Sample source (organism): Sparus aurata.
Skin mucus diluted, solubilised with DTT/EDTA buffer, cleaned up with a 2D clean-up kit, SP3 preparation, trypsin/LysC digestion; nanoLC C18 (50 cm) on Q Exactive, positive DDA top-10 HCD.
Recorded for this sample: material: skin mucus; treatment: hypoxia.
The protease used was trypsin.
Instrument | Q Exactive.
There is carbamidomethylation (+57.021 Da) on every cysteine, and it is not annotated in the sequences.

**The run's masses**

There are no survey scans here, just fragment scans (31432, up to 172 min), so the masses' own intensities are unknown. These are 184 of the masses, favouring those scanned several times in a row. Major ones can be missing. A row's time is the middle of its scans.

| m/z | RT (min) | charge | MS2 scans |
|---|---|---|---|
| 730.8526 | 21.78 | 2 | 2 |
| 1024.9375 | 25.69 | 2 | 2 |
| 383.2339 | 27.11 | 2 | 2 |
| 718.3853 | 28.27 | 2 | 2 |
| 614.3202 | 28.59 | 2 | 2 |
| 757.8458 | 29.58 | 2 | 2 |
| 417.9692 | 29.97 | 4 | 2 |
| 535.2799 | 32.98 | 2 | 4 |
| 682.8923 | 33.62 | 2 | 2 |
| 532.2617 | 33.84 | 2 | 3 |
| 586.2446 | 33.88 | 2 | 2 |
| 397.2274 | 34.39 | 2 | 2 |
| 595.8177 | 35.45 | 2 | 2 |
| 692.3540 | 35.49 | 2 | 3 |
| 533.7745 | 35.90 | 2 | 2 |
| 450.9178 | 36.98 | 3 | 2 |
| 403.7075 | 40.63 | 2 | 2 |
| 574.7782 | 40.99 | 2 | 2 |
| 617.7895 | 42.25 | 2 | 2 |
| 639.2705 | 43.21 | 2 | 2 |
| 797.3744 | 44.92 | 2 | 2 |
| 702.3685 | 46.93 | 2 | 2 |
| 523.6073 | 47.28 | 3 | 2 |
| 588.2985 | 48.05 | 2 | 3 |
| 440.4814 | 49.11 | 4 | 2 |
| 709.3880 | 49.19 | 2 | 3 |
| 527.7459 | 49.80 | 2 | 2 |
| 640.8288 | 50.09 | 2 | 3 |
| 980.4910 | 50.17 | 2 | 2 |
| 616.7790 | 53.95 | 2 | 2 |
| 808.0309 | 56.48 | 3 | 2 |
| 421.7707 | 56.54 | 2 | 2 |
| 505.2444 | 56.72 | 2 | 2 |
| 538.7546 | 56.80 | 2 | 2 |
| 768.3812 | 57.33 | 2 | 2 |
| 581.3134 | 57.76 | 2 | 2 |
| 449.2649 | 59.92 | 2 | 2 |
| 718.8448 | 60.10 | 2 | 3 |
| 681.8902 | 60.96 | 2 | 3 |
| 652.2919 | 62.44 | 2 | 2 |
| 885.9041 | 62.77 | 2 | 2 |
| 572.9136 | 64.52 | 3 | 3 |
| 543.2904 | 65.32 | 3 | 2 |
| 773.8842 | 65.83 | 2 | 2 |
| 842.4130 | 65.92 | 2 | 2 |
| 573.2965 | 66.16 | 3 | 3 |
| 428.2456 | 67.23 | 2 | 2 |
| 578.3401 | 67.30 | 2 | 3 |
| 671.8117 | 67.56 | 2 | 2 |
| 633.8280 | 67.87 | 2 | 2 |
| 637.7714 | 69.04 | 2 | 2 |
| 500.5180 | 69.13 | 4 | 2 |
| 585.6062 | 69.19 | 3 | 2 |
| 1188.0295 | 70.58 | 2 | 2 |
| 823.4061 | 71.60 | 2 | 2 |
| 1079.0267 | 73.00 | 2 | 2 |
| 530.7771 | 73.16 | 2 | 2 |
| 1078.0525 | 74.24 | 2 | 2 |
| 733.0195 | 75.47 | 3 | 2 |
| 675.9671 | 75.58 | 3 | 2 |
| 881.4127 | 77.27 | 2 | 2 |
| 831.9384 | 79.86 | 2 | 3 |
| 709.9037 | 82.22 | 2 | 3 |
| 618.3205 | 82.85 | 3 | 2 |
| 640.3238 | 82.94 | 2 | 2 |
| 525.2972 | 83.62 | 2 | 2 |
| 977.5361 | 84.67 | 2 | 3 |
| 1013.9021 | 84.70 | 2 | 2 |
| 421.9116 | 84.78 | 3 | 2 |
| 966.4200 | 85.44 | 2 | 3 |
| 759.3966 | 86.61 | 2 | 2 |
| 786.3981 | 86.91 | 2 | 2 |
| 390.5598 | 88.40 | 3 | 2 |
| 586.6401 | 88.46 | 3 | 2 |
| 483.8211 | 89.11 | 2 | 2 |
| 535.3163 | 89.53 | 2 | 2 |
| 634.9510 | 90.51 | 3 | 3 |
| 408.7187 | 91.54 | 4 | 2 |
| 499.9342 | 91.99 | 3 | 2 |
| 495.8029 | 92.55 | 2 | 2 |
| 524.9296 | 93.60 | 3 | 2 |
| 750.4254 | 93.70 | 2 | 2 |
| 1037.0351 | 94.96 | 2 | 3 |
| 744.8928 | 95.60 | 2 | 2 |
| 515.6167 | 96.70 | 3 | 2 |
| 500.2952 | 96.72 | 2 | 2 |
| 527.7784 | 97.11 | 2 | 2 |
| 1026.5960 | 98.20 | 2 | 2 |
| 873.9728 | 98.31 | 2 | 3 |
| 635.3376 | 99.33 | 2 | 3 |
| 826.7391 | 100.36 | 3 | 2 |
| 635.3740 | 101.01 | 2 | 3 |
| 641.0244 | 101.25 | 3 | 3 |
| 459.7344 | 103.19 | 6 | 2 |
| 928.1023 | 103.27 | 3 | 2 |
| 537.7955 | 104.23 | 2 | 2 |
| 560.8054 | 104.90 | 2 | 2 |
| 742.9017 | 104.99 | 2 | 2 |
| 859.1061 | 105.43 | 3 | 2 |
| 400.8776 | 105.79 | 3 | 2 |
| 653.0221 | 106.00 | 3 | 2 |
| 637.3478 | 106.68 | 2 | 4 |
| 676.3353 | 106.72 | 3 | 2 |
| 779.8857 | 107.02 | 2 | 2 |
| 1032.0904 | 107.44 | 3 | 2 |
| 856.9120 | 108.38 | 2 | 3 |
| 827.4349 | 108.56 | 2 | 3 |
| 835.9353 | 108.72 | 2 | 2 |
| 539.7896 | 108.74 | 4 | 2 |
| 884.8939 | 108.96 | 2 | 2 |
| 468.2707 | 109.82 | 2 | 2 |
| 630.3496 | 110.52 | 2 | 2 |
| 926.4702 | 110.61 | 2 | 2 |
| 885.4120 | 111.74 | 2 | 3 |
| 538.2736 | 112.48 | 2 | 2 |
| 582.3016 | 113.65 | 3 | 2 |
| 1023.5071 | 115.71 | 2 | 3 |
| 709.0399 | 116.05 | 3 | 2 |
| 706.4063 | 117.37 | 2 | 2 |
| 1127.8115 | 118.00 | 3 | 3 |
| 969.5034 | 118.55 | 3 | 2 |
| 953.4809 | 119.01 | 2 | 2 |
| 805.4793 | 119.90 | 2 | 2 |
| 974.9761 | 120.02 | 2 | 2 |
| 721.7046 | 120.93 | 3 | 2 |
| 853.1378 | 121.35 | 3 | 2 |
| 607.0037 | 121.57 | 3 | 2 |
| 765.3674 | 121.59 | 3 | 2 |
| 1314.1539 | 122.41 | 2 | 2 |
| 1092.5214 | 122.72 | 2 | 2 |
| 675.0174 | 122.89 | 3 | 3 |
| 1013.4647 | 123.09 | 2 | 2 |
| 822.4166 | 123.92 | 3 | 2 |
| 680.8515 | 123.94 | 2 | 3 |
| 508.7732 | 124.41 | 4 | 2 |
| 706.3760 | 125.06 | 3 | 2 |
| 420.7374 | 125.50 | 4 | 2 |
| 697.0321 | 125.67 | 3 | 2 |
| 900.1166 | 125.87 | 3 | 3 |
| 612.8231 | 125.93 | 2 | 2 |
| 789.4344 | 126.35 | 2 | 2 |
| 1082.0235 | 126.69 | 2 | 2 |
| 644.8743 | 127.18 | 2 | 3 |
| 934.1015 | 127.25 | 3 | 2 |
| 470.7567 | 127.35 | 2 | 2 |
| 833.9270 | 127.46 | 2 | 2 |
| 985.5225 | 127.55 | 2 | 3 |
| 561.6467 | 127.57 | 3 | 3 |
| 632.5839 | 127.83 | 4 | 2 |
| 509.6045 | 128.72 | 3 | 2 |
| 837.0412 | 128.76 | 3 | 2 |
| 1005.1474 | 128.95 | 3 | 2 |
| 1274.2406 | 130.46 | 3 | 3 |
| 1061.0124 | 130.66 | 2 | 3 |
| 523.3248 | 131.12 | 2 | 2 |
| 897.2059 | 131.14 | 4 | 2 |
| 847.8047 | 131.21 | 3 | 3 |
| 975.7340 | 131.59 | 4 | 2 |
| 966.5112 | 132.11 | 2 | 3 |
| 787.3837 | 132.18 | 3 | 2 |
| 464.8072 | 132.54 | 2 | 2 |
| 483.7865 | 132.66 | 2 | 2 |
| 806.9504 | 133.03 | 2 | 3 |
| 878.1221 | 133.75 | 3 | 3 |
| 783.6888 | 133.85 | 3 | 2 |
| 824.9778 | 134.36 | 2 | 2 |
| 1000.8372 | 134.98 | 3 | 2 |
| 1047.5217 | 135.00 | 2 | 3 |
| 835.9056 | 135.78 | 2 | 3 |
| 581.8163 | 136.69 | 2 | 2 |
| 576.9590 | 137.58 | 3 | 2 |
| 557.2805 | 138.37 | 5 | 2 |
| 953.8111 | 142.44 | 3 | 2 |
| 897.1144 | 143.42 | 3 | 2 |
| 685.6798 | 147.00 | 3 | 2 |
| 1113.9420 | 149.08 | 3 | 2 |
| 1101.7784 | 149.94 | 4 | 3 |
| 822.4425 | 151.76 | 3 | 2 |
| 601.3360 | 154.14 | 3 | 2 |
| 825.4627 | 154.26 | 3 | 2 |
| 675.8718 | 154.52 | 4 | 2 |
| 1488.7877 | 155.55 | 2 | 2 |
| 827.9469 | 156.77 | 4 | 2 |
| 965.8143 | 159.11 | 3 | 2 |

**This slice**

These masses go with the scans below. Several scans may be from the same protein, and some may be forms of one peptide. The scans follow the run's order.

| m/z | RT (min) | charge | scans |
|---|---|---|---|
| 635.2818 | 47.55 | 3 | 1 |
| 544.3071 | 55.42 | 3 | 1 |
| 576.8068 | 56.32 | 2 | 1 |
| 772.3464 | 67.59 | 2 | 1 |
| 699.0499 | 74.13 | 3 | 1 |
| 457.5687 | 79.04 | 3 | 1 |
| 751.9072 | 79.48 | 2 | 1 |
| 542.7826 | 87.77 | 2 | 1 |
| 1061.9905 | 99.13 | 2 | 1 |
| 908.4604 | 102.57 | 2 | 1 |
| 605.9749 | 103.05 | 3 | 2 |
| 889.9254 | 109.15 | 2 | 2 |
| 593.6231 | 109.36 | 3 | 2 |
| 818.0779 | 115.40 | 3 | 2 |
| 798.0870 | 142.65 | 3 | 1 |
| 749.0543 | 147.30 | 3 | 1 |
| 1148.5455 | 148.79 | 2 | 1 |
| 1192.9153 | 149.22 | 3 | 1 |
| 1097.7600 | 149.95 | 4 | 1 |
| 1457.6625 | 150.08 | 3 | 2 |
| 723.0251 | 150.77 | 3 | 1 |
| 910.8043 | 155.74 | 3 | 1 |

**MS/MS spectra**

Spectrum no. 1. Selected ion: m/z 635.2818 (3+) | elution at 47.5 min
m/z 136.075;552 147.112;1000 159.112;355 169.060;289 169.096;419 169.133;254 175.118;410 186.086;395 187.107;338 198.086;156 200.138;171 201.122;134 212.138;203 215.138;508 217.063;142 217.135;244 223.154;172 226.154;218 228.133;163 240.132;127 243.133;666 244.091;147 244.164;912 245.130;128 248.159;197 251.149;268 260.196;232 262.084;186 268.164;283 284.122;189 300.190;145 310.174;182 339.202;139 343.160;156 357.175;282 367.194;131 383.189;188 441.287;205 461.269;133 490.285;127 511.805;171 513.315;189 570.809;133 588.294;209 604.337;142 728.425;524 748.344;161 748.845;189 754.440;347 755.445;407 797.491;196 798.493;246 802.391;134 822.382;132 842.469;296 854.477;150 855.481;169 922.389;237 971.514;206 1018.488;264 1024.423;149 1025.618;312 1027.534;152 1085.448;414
Ions assigned: 147.11 [y1], 260.20 [y2], 490.29 [y4], 748.34 [y13++], 262.08 [b2], 198.09 [b2-CH4SO], 136.08 [imm Y], 748.85 [y13++ isotope]
Plausible peptides:
1. M[Oxidation]NFSHGSHEYHAETIK | 90%
From: Pyruvate kinase (PKM, A0A671VT28)

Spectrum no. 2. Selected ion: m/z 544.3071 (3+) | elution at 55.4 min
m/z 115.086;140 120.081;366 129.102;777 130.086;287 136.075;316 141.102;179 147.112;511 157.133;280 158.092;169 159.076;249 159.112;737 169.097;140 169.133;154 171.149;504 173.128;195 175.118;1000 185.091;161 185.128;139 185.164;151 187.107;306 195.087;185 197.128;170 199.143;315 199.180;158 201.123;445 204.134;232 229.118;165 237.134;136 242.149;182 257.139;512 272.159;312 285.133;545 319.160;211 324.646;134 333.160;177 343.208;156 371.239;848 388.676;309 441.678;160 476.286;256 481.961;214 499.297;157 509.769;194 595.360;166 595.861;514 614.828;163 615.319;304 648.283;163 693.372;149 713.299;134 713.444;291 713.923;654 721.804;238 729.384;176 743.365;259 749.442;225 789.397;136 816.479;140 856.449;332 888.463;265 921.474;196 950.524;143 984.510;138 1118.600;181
Ions assigned: 147.11 [y1], 816.48 [y7], 1118.60 [y11], 159.08 [b2], 272.16 [b3], 129.10 [y1-H2O], 130.09 [y1-NH3], 614.83 [y12-H2O++], 615.32 [y12-NH3++]
Plausible peptides:
1. TGLIQGSGTAEVELKK | 90%
From: Pyruvate kinase (PKM, A0A671VT28)

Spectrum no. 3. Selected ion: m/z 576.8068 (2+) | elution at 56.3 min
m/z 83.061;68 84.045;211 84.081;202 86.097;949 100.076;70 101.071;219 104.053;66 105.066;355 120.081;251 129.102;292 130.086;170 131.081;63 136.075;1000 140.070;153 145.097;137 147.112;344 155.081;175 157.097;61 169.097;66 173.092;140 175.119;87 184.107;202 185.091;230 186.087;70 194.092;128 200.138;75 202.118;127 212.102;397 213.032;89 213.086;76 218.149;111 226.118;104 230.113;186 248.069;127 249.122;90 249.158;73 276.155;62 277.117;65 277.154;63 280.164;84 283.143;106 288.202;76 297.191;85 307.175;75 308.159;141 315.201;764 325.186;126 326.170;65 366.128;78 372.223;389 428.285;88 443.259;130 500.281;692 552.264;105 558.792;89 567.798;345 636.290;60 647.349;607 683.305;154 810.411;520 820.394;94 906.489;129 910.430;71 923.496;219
Ions assigned: 147.11 [y1], 218.15 [y2], 315.20 [y3], 372.22 [y4], 443.26 [y5], 500.28 [y6], 647.35 [y7], 810.41 [y8], 923.50 [y9], 230.11 [b2], 129.10 [y1-H2O], 130.09 [y1-NH3], 200.14 [y2-H2O], 297.19 [y3-H2O], 212.10 [b2-H2O], 213.09 [b2-NH3], 325.19 [b3-H2O], 326.17 [b3-NH3], 820.39 [b8-H2O], 101.07 [a1], 202.12 [a2], 567.80 [prec-H2O++], 155.08 [internal-GP], 169.10 [internal-PA], 186.09 [internal-GAG], 226.12 [internal-AGP], 249.16 [internal-IY-CO], 277.15 [internal-IY], 84.05 [imm Q-NH3], 84.08 [imm K-NH3], 86.10 [imm L/I], 120.08 [imm F], 136.08 [imm Y]
Plausible peptides:
1. QTIYFGAGPAK | 99%
From: Phosphoserine aminotransferase (PSAT1, A0A671XPG8)

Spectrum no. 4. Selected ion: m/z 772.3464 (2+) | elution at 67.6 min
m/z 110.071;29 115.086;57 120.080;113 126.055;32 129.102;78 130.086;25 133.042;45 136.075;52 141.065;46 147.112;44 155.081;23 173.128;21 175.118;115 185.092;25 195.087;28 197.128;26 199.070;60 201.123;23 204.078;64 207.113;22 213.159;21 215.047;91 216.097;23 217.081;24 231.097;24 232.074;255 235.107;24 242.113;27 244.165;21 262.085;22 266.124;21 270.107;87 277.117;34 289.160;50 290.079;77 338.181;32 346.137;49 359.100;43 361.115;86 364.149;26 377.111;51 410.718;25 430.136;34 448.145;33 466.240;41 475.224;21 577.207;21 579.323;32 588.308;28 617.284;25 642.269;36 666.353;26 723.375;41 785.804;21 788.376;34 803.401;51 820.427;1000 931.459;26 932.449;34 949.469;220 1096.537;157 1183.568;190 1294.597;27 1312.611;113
Ions assigned: 175.12 [y1], 338.18 [y2], 466.24 [y3], 579.32 [y4], 666.35 [y5], 723.38 [y6], 820.43 [y7], 410.72 [y7++], 949.47 [y8], 1096.54 [y9], 1183.57 [y10], 1312.61 [y11], 232.07 [b2], 361.12 [b3], 448.15 [b4], 803.40 [y7-NH3], 931.46 [y8-H2O], 932.45 [y8-NH3], 1294.60 [y11-H2O], 430.14 [b4-H2O], 577.21 [b5-H2O], 204.08 [a2], 155.08 [internal-PG], 173.13 [internal-SI-CO], 199.07 [internal-ES-H2O], 201.12 [internal-SI], 207.11 [internal-SF-CO], 217.08 [internal-ES], 235.11 [internal-SF], 242.11 [internal-PGS], 262.09 [internal-CE-CO], 277.12 [internal-FE], 290.08 [internal-CE], 346.14 [internal-ESF-H2O], 359.10 [internal-CES-H2O], 364.15 [internal-ESF], 377.11 [internal-CES], 120.08 [imm F], 133.04 [imm C(cam)], 136.08 [imm Y]
Plausible peptides:
1. ACESFEPGSIQYR | 99%
From: Pyruvate kinase (PKM, A0A671VT28)

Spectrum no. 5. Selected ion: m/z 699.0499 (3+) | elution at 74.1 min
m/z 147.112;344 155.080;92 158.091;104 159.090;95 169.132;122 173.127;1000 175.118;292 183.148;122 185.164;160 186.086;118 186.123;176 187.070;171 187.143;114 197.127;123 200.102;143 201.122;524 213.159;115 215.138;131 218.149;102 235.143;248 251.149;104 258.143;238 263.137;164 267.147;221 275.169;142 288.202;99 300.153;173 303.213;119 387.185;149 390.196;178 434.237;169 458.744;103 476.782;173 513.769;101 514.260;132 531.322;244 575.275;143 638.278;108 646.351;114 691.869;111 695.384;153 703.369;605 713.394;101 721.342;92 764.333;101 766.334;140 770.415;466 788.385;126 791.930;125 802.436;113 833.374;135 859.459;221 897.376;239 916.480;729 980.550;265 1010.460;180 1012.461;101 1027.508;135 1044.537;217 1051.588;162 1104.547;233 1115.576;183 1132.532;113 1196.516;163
Ions assigned: 147.11 [y1], 303.21 [y2], 531.32 [y4], 646.35 [y5], 703.37 [y6], 802.44 [y7], 859.46 [y8], 916.48 [y9], 458.74 [y9++], 1044.54 [y10], 1115.58 [y11], 691.87 [y14++], 791.93 [y16++], 263.14 [b2], 713.39 [b6], 770.42 [b7], 434.24 [b8++], 980.55 [b9], 1051.59 [b10], 1027.51 [y10-NH3], 513.77 [y10-H2O++], 514.26 [y10-NH3++], 695.38 [b6-H2O], 235.14 [a2], 155.08 [internal-GP], 158.09 [internal-QG-CO], 173.13 [internal-TV-CO], 185.16 [internal-VI-CO], 186.09 [internal-QG], 200.10 [internal-AQ], 201.12 [internal-TV], 213.16 [internal-VI], 251.15 [internal-IH], 258.14 [internal-TVG]
Plausible peptides:
1. YVIHTVGPIAQGGVGDVERK | 99%
From: Mono-ADP ribosylhydrolase 1 (MACROD1, A0A671X1P6)

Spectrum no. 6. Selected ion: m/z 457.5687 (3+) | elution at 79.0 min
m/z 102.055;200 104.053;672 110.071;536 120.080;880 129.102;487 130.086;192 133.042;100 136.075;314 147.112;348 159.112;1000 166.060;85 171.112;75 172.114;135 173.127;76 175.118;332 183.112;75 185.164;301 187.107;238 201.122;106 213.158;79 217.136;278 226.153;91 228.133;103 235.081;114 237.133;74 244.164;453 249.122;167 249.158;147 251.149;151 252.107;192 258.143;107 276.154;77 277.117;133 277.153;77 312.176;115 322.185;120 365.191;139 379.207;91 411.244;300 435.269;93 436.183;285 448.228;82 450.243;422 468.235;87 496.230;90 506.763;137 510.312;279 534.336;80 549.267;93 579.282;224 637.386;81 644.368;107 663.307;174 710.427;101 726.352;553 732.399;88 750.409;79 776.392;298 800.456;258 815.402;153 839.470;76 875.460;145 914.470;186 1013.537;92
Ions assigned: 147.11 [y1], 276.15 [y2], 436.18 [y3], 549.27 [y4], 663.31 [y5], 776.39 [y6], 875.46 [y7], 506.76 [y8++], 496.23 [b4], 129.10 [y1-H2O], 130.09 [y1-NH3], 258.14 [y2-H2O], 217.14 [a2], 468.24 [a4], 365.19 [internal-LNH], 102.06 [imm E], 104.05 [imm M], 110.07 [imm H], 133.04 [imm C(cam)]
Plausible peptides:
1. MLNHVLNICEK | 99%
From: N-alpha-acetyltransferase 50 (NAA50, A0A671W5F2)
Probably co-isolated: LHALVESLVVHR/3 at m/z 458.27, with 175.12 [y1], 251.15 [b2], 312.18 [y2], 322.19 [b3], 411.24 [y3], 435.27 [b4], 510.31 [y4], 534.34 [b5], 710.43 [y6], 750.41 [b7], 839.47 [y7]

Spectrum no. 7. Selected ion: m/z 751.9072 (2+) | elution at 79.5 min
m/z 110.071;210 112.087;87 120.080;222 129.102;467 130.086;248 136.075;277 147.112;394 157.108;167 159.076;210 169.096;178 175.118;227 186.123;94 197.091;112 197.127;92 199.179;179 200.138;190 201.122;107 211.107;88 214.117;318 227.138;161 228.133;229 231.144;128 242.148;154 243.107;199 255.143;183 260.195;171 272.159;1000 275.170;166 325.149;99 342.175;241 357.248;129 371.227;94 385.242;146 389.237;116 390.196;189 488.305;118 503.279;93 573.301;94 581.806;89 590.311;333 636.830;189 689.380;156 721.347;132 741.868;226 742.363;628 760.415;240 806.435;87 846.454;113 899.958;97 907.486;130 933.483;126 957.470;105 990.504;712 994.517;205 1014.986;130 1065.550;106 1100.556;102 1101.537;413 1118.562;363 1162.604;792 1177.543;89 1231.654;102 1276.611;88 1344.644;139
Against scan 2, this peptide measures about 128.10 Da lighter. Recurring here: that scan's b2, b3 and y1. Moved by the same mass: scan 2's y11 to 990.50 (y10 here).
Ions assigned: 147.11 [y1], 260.20 [y2], 389.24 [y3], 488.31 [y4], 846.45 [y8], 933.48 [y9], 990.50 [y10], 1118.56 [y11], 1231.65 [y12], 159.08 [b2], 272.16 [b3], 385.24 [b4], 129.10 [y1-H2O], 130.09 [y1-NH3], 371.23 [y3-H2O], 1100.56 [y11-H2O], 1101.54 [y11-NH3], 357.25 [a4]
Plausible peptides:
1. TGLIQGSGTAEVELK | 99%
From: Pyruvate kinase (PKM, A0A671VT28)

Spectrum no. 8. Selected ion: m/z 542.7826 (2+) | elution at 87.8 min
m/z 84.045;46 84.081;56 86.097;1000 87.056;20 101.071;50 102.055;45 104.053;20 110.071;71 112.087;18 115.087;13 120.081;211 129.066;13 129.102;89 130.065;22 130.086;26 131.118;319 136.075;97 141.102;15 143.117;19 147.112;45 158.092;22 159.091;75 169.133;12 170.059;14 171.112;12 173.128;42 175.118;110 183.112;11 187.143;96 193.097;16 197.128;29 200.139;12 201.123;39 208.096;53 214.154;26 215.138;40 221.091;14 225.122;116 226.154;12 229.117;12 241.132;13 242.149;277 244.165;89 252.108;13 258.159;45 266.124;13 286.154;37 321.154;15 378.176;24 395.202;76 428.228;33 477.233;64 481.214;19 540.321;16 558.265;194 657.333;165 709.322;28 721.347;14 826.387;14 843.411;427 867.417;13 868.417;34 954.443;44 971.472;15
Ions assigned: 175.12 [y1], 395.20 [y3], 558.27 [y4], 657.33 [y5], 843.41 [y6], 971.47 [y7], 242.15 [b2], 428.23 [b3], 158.09 [y1-NH3], 321.15 [y2-NH3], 378.18 [y3-NH3], 826.39 [y6-NH3], 954.44 [y7-NH3], 225.12 [b2-NH3], 214.15 [a2], 193.10 [internal-YG-CO], 221.09 [internal-YG], 258.16 [internal-WV-CO], 286.15 [internal-WV], 84.05 [imm Q-NH3], 86.10 [imm L/I], 101.07 [imm Q], 112.09 [imm R-NH3], 136.08 [imm Y], 159.09 [imm W]
Plausible peptides:
1. LQWVYGYR | 99%
From: EMAP like 2 (EML2, A0A671WED7)

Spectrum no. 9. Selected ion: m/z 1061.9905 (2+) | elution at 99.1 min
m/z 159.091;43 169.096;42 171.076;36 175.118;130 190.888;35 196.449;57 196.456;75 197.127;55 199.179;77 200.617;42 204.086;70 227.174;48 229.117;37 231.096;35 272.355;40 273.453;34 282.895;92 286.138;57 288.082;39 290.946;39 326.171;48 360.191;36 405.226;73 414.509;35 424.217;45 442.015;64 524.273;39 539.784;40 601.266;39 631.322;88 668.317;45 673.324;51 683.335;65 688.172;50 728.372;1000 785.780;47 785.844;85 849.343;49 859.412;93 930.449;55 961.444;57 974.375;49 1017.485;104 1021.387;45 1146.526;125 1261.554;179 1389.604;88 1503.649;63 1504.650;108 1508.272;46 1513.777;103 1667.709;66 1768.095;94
Ions assigned: 175.12 [y1], 405.23 [y3], 631.32 [y5], 728.37 [y6], 859.41 [y7], 930.45 [y8], 1017.49 [y9], 1146.53 [y10], 1261.55 [y11], 1389.60 [y12], 1503.65 [y13], 227.17 [b2], 199.18 [a2], 229.12 [internal-EV], 231.10 [internal-ET], 326.17 [internal-PEV], 1504.65 [y13 isotope]
Plausible peptides:
1. LLETYNQDESAMPPEVMR | 99%
From: Multifunctional protein CAD (CAD, A0A671UE71)

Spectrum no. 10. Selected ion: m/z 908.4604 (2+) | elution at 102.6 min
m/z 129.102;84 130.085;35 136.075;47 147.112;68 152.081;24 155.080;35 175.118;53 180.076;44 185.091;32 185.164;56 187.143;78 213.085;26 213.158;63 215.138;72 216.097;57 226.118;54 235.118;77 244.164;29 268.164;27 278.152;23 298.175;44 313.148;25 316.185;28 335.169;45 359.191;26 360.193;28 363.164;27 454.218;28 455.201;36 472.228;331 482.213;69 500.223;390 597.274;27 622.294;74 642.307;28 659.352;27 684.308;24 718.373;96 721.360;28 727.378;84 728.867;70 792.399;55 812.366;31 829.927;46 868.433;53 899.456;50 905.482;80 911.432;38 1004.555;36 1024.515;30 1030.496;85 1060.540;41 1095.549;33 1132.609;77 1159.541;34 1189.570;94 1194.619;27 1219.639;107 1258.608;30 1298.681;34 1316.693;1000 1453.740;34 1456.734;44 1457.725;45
Ions assigned: 175.12 [y1], 622.29 [y6], 721.36 [y7], 792.40 [y8], 905.48 [y9], 1004.56 [y10], 1132.61 [y12], 1219.64 [y13], 1316.69 [y14], 1453.74 [y15], 727.38 [y15++], 216.10 [b3], 363.16 [b4], 500.22 [b5], 597.27 [b6], 684.31 [b7], 812.37 [b9], 911.43 [b10], 1024.52 [b11], 1095.55 [b12], 1194.62 [b13], 1298.68 [y14-H2O], 718.37 [y15-H2O++], 482.21 [b5-H2O], 335.17 [a4], 472.23 [a5], 899.46 [prec-H2O++], 185.09 [internal-PS], 185.16 [internal-VL-CO], 213.16 [internal-VL], 235.12 [internal-HP], 313.15 [internal-PSGA]
Plausible peptides:
1. SAGFHPSGAVLAVGTMTGR | 99%
From: EMAP like 2 (EML2, A0A671WED7)

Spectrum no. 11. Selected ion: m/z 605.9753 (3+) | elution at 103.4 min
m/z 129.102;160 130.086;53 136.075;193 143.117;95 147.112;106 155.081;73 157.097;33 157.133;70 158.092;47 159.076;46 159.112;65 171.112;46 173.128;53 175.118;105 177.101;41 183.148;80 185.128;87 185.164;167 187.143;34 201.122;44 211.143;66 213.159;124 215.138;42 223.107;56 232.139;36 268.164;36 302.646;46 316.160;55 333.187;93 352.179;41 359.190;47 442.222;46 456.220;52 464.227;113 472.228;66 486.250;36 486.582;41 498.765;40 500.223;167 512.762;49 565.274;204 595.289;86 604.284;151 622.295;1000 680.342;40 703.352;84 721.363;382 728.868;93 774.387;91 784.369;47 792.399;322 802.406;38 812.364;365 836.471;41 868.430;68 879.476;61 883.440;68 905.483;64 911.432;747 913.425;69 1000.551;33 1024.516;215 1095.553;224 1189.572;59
The same neutral mass as scan 10, in a different charge state. The peaks in common include that scan's b10, b11, b12, y1, y6, y7, y8 and y9.
Ions assigned: 175.12 [y1], 232.14 [y2], 333.19 [y3], 464.23 [y4], 565.27 [y5], 622.30 [y6], 721.36 [y7], 792.40 [y8], 905.48 [y9], 159.08 [b2], 500.22 [b5], 812.36 [b9], 911.43 [b10], 456.22 [b10++], 1024.52 [b11], 512.76 [b11++], 1095.55 [b12], 158.09 [y1-NH3], 316.16 [y3-NH3], 604.28 [y6-H2O], 302.65 [y6-H2O++], 703.35 [y7-H2O], 352.18 [y7-H2O++], 774.39 [y8-H2O], 472.23 [a5], 784.37 [a9], 883.44 [a10], 129.10 [internal-VG-CO], 143.12 [internal-AV-CO], 157.10 [internal-VG], 157.13 [internal-LA-CO], 171.11 [internal-AV], 185.13 [internal-LA], 185.16 [internal-VL-CO], 213.16 [internal-VL]
Plausible peptides:
1. SAGFHPSGAVLAVGTMTGR | 99%
From: EMAP like 2 (EML2, A0A671WED7)

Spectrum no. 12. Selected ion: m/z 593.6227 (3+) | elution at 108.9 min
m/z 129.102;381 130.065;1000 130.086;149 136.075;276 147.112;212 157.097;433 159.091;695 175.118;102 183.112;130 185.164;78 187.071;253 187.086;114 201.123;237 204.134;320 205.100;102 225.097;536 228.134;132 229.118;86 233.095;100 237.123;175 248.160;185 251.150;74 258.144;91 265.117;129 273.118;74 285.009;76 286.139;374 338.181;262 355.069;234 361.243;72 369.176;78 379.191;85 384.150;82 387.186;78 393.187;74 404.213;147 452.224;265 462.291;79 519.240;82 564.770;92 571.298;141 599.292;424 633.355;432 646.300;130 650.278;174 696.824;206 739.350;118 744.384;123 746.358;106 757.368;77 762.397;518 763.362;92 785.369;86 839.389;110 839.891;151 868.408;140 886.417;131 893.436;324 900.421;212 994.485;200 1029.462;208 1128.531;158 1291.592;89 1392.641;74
Ions assigned: 147.11 [y1], 248.16 [y2], 361.24 [y3], 462.29 [y4], 633.36 [y6], 762.40 [y7], 893.44 [y8], 994.49 [y9], 225.10 [b2], 338.18 [b3], 452.22 [b4], 599.29 [b5], 785.37 [b6], 393.19 [b6++], 886.42 [b7], 129.10 [y1-H2O], 130.09 [y1-NH3], 744.38 [y7-H2O], 868.41 [b7-H2O], 650.28 [b11-H2O++], 571.30 [a5], 187.07 [internal-EG], 205.10 [internal-TM-CO], 228.13 [internal-IN], 233.10 [internal-TM], 251.15 [internal-HI], 273.12 [internal-GNT], 159.09 [imm W]
Plausible peptides:
1. SHINFWTMEGNTLTK | 99%
From: EMAP like 2 (EML2, A0A671WED7)

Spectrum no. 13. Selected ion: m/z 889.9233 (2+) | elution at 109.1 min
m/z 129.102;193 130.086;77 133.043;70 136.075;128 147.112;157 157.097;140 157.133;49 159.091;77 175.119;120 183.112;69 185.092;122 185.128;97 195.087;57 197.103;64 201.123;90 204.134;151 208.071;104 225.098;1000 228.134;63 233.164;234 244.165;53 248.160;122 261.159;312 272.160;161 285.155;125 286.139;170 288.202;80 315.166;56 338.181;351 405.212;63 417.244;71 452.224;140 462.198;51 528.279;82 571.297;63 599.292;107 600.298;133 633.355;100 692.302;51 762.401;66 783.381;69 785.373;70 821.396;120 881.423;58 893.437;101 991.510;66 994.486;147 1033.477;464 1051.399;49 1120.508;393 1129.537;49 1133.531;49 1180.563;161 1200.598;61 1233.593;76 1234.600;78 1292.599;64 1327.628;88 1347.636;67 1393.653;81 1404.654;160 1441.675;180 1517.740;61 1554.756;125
Same neutral mass as scan 12, at another charge and at about the same time. Shared peaks include that scan's b5, b6, y1, y2, y6, y7, y8 and y9.
Ions assigned: 147.11 [y1], 248.16 [y2], 633.36 [y6], 762.40 [y7], 893.44 [y8], 994.49 [y9], 1180.56 [y10], 1327.63 [y11], 1441.68 [y12], 1554.76 [y13], 225.10 [b2], 338.18 [b3], 452.22 [b4], 599.29 [b5], 785.37 [b6], 129.10 [y1-H2O], 130.09 [y1-NH3], 197.10 [a2], 571.30 [a5], 881.42 [prec-NH3++], 159.09 [imm W]
Plausible peptides:
1. SHINFWTMEGNTLTK | 90%
From: EMAP like 2 (EML2, A0A671WED7)

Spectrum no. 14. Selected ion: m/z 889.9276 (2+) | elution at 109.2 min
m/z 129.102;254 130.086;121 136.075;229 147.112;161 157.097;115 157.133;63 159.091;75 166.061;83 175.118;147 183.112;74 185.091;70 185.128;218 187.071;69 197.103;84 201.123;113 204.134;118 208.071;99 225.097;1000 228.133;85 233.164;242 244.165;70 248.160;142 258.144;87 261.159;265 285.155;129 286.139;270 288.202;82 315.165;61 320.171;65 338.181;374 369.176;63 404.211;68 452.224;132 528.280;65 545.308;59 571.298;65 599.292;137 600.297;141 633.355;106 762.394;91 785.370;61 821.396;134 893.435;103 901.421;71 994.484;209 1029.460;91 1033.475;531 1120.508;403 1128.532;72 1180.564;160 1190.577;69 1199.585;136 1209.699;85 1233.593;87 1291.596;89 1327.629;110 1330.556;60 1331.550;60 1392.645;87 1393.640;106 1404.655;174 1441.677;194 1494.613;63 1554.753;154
The same neutral mass as scan 12, at another charge and at about the same time. Shared peaks include scan 12's b5, b6, y1, y2, y6, y7, y8 and y9.
Ions assigned: 147.11 [y1], 248.16 [y2], 633.36 [y6], 762.39 [y7], 893.44 [y8], 994.48 [y9], 1180.56 [y10], 1327.63 [y11], 1441.68 [y12], 1554.75 [y13], 225.10 [b2], 338.18 [b3], 452.22 [b4], 599.29 [b5], 785.37 [b6], 129.10 [y1-H2O], 130.09 [y1-NH3], 320.17 [b3-H2O], 197.10 [a2], 571.30 [a5], 159.09 [imm W]
Plausible peptides:
1. SHINFWTMEGNTLTK | 99%
From: EMAP like 2 (EML2, A0A671WED7)

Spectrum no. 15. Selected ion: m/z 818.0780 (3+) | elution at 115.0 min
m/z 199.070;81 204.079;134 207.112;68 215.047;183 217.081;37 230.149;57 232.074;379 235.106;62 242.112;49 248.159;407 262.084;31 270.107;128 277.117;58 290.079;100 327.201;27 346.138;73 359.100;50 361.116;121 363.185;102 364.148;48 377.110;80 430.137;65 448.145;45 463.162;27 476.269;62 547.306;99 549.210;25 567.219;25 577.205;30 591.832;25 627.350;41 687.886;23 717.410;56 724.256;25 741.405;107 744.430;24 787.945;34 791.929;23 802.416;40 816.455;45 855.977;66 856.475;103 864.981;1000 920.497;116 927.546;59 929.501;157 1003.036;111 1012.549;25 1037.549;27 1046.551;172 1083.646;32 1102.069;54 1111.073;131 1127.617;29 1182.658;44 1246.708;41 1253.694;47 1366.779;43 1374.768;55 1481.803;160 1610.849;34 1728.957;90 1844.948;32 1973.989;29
Compared with scan 4, the neutral mass is about 908.53 Da heavier. Recurring here: that scan's b2, b3 and b4. Moved by the same mass, divided by the ion's charge: that scan's y1 to 1083.65 (y10 here), y2 to 1246.71 (y11 here), y3 to 1374.77 (y12 here), y7 to 1728.96 (y16 here), y7++ to 864.98 (y16++ here).
Ions assigned: 248.16 [y2], 363.19 [y3], 476.27 [y4], 547.31 [y5], 717.41 [y7], 927.55 [y9], 1083.65 [y10], 1246.71 [y11], 1374.77 [y12], 687.89 [y12++], 744.43 [y13++], 787.95 [y14++], 816.46 [y15++], 1728.96 [y16], 864.98 [y16++], 929.50 [y17++], 1003.04 [y18++], 1046.55 [y19++], 1111.07 [y20++], 232.07 [b2], 361.12 [b3], 448.15 [b4], 724.26 [b6], 230.15 [y2-H2O], 855.98 [y16-H2O++], 856.48 [y16-NH3++], 920.50 [y17-H2O++], 1037.55 [y19-H2O++], 1102.07 [y20-H2O++], 430.14 [b4-H2O], 577.21 [b5-H2O], 204.08 [a2], 199.07 [internal-ES-H2O], 207.11 [internal-SF-CO], 217.08 [internal-ES], 235.11 [internal-SF], 242.11 [internal-PGS], 262.08 [internal-CE-CO], 277.12 [internal-FE], 290.08 [internal-CE], 346.14 [internal-ESF-H2O], 359.10 [internal-CES-H2O], 364.15 [internal-ESF], 377.11 [internal-CES]
Plausible peptides:
1. ACESFEPGSIQYRPIGIALDTK | 99%
From: Pyruvate kinase (PKM, A0A671VT28)

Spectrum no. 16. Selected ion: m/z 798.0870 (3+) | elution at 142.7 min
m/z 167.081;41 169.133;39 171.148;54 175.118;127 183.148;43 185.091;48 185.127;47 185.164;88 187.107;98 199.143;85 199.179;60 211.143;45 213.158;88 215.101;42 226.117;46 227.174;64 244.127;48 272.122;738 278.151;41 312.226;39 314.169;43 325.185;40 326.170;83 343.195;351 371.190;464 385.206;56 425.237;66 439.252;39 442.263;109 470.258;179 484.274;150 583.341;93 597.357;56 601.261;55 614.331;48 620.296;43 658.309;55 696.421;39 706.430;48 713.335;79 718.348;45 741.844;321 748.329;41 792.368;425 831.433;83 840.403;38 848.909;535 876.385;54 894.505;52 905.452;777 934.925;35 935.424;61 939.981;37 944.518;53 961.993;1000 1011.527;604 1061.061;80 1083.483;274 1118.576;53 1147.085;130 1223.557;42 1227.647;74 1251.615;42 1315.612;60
Ions assigned: 175.12 [y1], 1083.48 [y10], 620.30 [y11++], 713.34 [y12++], 741.84 [y13++], 792.37 [y14++], 848.91 [y15++], 905.45 [y16++], 961.99 [y17++], 1011.53 [y18++], 1061.06 [y19++], 1118.58 [y20++], 1147.09 [y21++], 272.12 [b3], 371.19 [b4], 470.26 [b5], 583.34 [b6], 696.42 [b7], 840.40 [y15-NH3++], 244.13 [a3], 343.20 [a4], 442.26 [a5], 171.15 [internal-VV-CO], 185.16 [internal-VI-CO], 187.11 [internal-DV-CO], 199.14 [internal-VV], 199.18 [internal-II-CO], 213.16 [internal-VI], 215.10 [internal-DV], 227.17 [internal-II], 312.23 [internal-VVI], 314.17 [internal-DVV]
Plausible peptides:
1. VGDVVIILTGWRPGSGYTNTMR | 99%
From: Pyruvate kinase (PKM, A0A671VT28)

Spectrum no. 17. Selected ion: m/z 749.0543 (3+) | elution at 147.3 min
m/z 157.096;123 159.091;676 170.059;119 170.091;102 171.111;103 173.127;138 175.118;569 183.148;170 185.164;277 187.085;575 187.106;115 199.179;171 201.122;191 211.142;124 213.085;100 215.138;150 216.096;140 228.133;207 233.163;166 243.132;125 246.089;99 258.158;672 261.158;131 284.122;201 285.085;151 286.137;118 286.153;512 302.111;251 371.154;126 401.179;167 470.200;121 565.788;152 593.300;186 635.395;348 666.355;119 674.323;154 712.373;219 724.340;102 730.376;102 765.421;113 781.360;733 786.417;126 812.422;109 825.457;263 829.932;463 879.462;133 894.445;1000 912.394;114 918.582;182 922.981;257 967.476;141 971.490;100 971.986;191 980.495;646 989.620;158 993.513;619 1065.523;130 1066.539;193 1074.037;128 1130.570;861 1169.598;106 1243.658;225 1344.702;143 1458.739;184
Ions assigned: 175.12 [y1], 593.30 [y5], 724.34 [y6], 781.36 [y7], 894.45 [y8], 993.51 [y9], 1130.57 [y10], 565.79 [y10++], 1243.66 [y11], 1344.70 [y12], 1458.74 [y13], 786.42 [y14++], 829.93 [y15++], 879.46 [y16++], 922.98 [y17++], 980.50 [y18++], 286.15 [b2], 401.18 [b3], 971.49 [y18-H2O++], 971.99 [y18-NH3++], 470.20 [b4-H2O], 258.16 [a2], 157.10 [internal-GV], 171.11 [internal-IG], 173.13 [internal-SL-CO], 187.11 [internal-SV], 201.12 [internal-SL], 215.14 [internal-TL], 216.10 [internal-NT], 228.13 [internal-LN], 246.09 [internal-GMG], 302.11 [internal-WD], 159.09 [imm W]
Plausible peptides:
1. VWDSVSLNTLHVIGMGVFDR | 99%
From: EMAP like 2 (EML2, A0A671WED7)

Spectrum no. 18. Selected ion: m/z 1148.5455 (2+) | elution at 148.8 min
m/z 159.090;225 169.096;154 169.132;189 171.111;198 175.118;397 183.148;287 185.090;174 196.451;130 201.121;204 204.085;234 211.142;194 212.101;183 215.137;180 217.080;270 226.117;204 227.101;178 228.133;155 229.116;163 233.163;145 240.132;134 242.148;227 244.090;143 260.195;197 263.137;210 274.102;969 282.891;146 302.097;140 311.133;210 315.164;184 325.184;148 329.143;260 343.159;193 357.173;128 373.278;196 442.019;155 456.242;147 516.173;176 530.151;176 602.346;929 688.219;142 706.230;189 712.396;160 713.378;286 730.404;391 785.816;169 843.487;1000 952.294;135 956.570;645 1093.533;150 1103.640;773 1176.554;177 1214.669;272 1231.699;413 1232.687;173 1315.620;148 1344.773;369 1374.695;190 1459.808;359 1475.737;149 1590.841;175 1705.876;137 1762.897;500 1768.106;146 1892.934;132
Ions assigned: 260.20 [y2], 373.28 [y3], 602.35 [y6], 730.40 [y7], 843.49 [y8], 956.57 [y9], 1103.64 [y10], 1231.70 [y11], 1344.77 [y12], 1459.81 [y13], 1590.84 [y14], 1705.88 [y15], 1762.90 [y16], 217.08 [b2], 274.10 [b3], 706.23 [b7], 952.29 [b9], 712.40 [y7-H2O], 713.38 [y7-NH3], 1214.67 [y11-NH3], 516.17 [b5-H2O], 688.22 [b7-H2O], 201.12 [internal-DL-CO], 229.12 [internal-DL], 242.15 [internal-LQ], 302.10 [internal-EGD], 343.16 [internal-GGDL], 357.17 [internal-DLQ]
Plausible peptides:
1. TDGMEGDMDLQFLLQGGDLLK | 99%
From: Phosphoinositide phospholipase C (PLCD1, A0A671Y6Q8)

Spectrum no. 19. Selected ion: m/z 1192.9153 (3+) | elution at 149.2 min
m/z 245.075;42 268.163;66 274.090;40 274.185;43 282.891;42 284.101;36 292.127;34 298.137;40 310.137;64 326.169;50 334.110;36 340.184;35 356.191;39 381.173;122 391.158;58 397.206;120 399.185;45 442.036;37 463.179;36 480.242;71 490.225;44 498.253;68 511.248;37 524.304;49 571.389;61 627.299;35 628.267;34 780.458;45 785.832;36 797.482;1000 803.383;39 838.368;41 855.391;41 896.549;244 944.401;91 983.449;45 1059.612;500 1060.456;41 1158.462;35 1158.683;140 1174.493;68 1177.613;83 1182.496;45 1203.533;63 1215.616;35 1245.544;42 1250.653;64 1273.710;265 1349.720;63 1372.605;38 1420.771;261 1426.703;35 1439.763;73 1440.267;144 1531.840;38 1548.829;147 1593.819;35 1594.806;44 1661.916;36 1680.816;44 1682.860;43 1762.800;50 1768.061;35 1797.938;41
Ions assigned: 274.19 [y2], 571.39 [y5], 797.48 [y7], 896.55 [y8], 1059.61 [y9], 1158.68 [y10], 1273.71 [y11], 1420.77 [y12], 1548.83 [y13], 1661.92 [y14], 399.19 [b4], 498.25 [b5], 627.30 [b6], 1060.46 [b10], 1174.49 [b11], 1372.61 [b13], 780.46 [y7-NH3], 310.14 [b3-H2O], 381.17 [b4-H2O], 480.24 [b5-H2O], 268.16 [internal-PAV], 326.17 [internal-VPE], 340.18 [internal-PEL], 356.19 [internal-NLQ], 391.16 [internal-QFD], 397.21 [internal-PAVE], 490.23 [internal-QFDV], 511.25 [internal-PAVEN], 524.30 [internal-PELAL], 628.27 [internal-PTWNE]
Plausible peptides:
1. ETPAVENN[Deamidated]GFNPTWNENLQFDVYVPELALVR | 80%
2. ETPAVEN[Deamidated]NGFNPTWNENLQFDVYVPELALVR | 15%
3. ETPAVENNGFN[Deamidated]PTWNENLQFDVYVPELALVR | 5%
From: Phosphoinositide phospholipase C (PLCD1, A0A671Y6Q8)

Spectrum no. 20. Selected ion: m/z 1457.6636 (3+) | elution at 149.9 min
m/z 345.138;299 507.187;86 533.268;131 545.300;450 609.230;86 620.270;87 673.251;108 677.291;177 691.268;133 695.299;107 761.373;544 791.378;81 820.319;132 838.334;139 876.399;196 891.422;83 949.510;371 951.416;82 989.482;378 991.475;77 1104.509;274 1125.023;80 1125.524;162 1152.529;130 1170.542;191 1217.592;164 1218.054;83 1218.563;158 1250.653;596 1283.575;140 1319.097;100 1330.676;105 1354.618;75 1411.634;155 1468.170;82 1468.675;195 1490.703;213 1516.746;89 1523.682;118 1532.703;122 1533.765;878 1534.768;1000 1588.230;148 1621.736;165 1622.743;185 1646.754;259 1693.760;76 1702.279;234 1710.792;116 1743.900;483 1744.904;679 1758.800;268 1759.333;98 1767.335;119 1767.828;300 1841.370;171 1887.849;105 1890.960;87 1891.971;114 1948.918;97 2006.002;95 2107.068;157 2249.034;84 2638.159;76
Ions assigned: 545.30 [y5], 761.37 [y7], 876.40 [y8], 989.48 [y9], 1104.51 [y10], 1217.59 [y11], 1330.68 [y12], 1490.70 [y13], 1621.74 [y14], 1758.80 [y15], 1887.85 [y16], 2249.03 [y19], 1125.02 [y19++], 1218.05 [y21++], 1283.58 [y22++], 1319.10 [y23++], 1354.62 [y24++], 1411.63 [y25++], 1468.17 [y26++], 1646.75 [y29++], 1710.79 [y30++], 1767.34 [y31++], 345.14 [b3], 691.27 [b7], 838.33 [b8], 951.42 [b9], 1523.68 [y27-NH3++], 1702.28 [y30-NH3++], 673.25 [b7-H2O], 820.32 [b8-H2O], 1532.70 [b14-NH3], 1125.52 [y19++ isotope], 1218.56 [y21++ isotope], 1468.68 [y26++ isotope], 1622.74 [y14 isotope], 1767.83 [y31++ isotope]
Plausible peptides:
1. TQDMGSAFIQTQQLNAAMADTFLEHMCLLDIDSEPTTAR | 90%
From: Pyruvate kinase (PKM, A0A671VT28)

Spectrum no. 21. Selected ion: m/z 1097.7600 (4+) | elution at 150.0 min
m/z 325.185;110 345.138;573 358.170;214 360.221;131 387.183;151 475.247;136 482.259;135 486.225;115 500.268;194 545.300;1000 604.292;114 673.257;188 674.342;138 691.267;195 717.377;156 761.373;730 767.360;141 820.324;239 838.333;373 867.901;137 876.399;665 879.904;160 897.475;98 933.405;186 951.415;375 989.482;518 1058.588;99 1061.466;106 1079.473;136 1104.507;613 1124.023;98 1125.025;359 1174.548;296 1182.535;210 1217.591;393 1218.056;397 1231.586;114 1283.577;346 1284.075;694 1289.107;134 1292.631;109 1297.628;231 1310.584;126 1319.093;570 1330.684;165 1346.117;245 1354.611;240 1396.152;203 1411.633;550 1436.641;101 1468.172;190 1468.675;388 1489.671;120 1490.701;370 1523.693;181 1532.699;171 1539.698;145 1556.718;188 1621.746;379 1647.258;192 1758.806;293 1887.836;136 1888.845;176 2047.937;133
Ions assigned: 545.30 [y5], 674.34 [y6], 761.37 [y7], 876.40 [y8], 989.48 [y9], 1104.51 [y10], 1217.59 [y11], 1330.68 [y12], 1490.70 [y13], 1621.75 [y14], 1758.81 [y15], 879.90 [y15++], 1887.84 [y16], 1125.03 [y19++], 1182.54 [y20++], 1218.06 [y21++], 345.14 [b3], 691.27 [b7], 838.33 [b8], 951.42 [b9], 1079.47 [b10], 1436.64 [b13], 673.26 [b7-H2O], 820.32 [b8-H2O], 933.41 [b9-H2O], 1061.47 [b10-H2O], 1532.70 [b14-NH3], 358.17 [internal-QTQ], 486.23 [internal-QTQQ], 1888.85 [y16 isotope]
Plausible peptides:
1. TQDMGSAFIQTQQLNAAM[Oxidation]ADTFLEHMCLLDIDSEPTTAR isolated at M+1 | 98%
From: Pyruvate kinase (PKM, A0A671VT28)

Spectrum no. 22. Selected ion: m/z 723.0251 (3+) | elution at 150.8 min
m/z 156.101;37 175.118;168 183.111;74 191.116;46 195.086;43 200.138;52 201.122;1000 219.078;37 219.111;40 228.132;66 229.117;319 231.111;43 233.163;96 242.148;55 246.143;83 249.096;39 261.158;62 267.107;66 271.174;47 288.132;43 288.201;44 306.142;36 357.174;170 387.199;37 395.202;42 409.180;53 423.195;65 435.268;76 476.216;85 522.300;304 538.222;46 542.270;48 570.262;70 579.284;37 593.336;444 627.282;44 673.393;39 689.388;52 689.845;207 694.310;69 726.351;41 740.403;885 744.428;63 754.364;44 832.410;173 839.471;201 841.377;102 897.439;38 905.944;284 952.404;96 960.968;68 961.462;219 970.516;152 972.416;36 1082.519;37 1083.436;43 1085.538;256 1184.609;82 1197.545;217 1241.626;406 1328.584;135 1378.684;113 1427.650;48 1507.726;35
Ions assigned: 175.12 [y1], 288.20 [y2], 435.27 [y3], 522.30 [y4], 593.34 [y5], 740.40 [y6], 839.47 [y7], 970.52 [y8], 1085.54 [y9], 1184.61 [y10], 1241.63 [y11], 1378.68 [y12], 689.85 [y12++], 1507.73 [y13], 754.36 [y13++], 832.41 [y15++], 905.94 [y16++], 229.12 [b2], 357.17 [b3], 1082.52 [b10], 1197.55 [b11], 1328.58 [b12], 1427.65 [b13], 271.17 [y2-NH3], 897.44 [y16-NH3++], 960.97 [y17-H2O++], 961.46 [y17-NH3++], 201.12 [a2], 191.12 [internal-FA-CO], 195.09 [internal-HG], 219.11 [internal-FA], 233.16 [internal-FI-CO], 242.15 [internal-LQ], 249.10 [internal-EH-H2O], 261.16 [internal-FI], 267.11 [internal-EH], 288.13 [internal-FAS-H2O], 306.14 [internal-FAS], 409.18 [internal-HGVD], 423.20 [internal-GVEH]
Plausible peptides:
1. DLQFGVEHGVDMVFASFIR | 99%
From: Pyruvate kinase (PKM, A0A671VT28)

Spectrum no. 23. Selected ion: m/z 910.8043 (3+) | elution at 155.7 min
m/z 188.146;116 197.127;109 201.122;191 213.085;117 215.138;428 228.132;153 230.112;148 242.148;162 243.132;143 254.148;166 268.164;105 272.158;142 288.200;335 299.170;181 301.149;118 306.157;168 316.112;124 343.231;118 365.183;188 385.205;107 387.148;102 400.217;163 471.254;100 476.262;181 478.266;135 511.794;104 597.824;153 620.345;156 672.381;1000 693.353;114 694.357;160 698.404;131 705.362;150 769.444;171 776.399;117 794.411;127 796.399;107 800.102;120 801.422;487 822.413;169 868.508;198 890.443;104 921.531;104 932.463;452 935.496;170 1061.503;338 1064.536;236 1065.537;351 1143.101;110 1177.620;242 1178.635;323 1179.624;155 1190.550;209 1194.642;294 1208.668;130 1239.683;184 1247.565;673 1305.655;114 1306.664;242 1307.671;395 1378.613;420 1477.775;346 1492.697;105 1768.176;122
Ions assigned: 306.16 [y2], 476.26 [y4], 672.38 [y6], 801.42 [y7], 932.46 [y8], 1061.50 [y9], 1190.55 [y10], 1247.57 [y11], 1378.61 [y12], 215.14 [b2], 272.16 [b3], 698.40 [b7], 769.44 [b8], 868.51 [b9], 1239.68 [b13], 1306.66 [y25-NH3++], 197.13 [b2-H2O], 254.15 [b3-H2O], 921.53 [b10-H2O], 230.11 [internal-TQ], 242.15 [internal-AVA], 301.15 [internal-ATQ], 316.11 [internal-GEE], 385.21 [internal-LGVD]
Plausible peptides:
1. TLGVDLVAVATQAIMGEEMEPVGLMR | 99%
From: Multifunctional protein CAD (CAD, A0A671UE71)
Probably co-isolated: TLQGLEIELQSQLSMK/2 at m/z 909.49, with 365.18 [y3], 400.22 [b4], 478.27 [y4], 693.35 [y6], 1305.66 [y11]

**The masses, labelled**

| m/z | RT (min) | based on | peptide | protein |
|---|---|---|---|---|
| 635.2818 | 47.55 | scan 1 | M[Oxidation]NFSHGSHEYHAETIK | PKM |
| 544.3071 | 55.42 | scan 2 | TGLIQGSGTAEVELKK | PKM |
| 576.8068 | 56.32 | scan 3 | QTIYFGAGPAK | PSAT1 |
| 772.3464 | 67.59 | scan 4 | ACESFEPGSIQYR | PKM |
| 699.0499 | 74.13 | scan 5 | YVIHTVGPIAQGGVGDVERK | MACROD1 |
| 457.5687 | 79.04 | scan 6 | MLNHVLNICEK | NAA50 |
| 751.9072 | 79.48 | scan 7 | TGLIQGSGTAEVELK | PKM |
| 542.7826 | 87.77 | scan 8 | LQWVYGYR | EML2 |
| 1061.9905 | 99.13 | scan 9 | LLETYNQDESAMPPEVMR | CAD |
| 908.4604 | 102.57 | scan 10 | SAGFHPSGAVLAVGTMTGR | EML2 |
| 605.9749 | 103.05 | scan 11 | SAGFHPSGAVLAVGTMTGR | EML2 |
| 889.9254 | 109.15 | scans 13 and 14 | SHINFWTMEGNTLTK | EML2 |
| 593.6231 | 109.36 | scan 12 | SHINFWTMEGNTLTK | EML2 |
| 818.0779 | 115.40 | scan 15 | ACESFEPGSIQYRPIGIALDTK | PKM |
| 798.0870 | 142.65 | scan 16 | VGDVVIILTGWRPGSGYTNTMR | PKM |
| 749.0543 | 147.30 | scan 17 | VWDSVSLNTLHVIGMGVFDR | EML2 |
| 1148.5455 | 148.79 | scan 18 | TDGMEGDMDLQFLLQGGDLLK | PLCD1 |
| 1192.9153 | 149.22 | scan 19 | ETPAVENN[Deamidated]GFNPTWNENLQFDVYVPELALVR (site uncertain) | PLCD1 |
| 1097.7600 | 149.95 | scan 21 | TQDMGSAFIQTQQLNAAM[Oxidation]ADTFLEHMCLLDIDSEPTTAR isolated at M+1 | PKM |
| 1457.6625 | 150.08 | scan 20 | TQDMGSAFIQTQQLNAAMADTFLEHMCLLDIDSEPTTAR | PKM |
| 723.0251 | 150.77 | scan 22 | DLQFGVEHGVDMVFASFIR | PKM |
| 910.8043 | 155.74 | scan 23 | TLGVDLVAVATQAIMGEEMEPVGLMR | CAD |

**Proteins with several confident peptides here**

- Scans 1, 2, 4, 7, 15, 16, 20, 21 and 22: 8 peptides of Pyruvate kinase (PKM, A0A671VT28). These scans cover residues 27-65, 96-111, 116-137, 143-158, 250-268 and 527-548 of its 553 residues.
- Scans 8, 10, 11, 12, 13, 14 and 17: 4 peptides of EMAP like 2 (EML2, A0A671WED7). These scans cover residues 207-214, 291-310, 377-391 and 573-591 of its 799 residues.
- Scans 9 and 23: 2 peptides of Multifunctional protein CAD (CAD, A0A671UE71). These scans cover residues 846-863 and 1228-1253 of its 2218 residues.
- Scans 18 and 19: 2 peptides of Phosphoinositide phospholipase C (PLCD1, A0A671Y6Q8). These scans cover residues 9-29 and 669-699 of its 756 residues.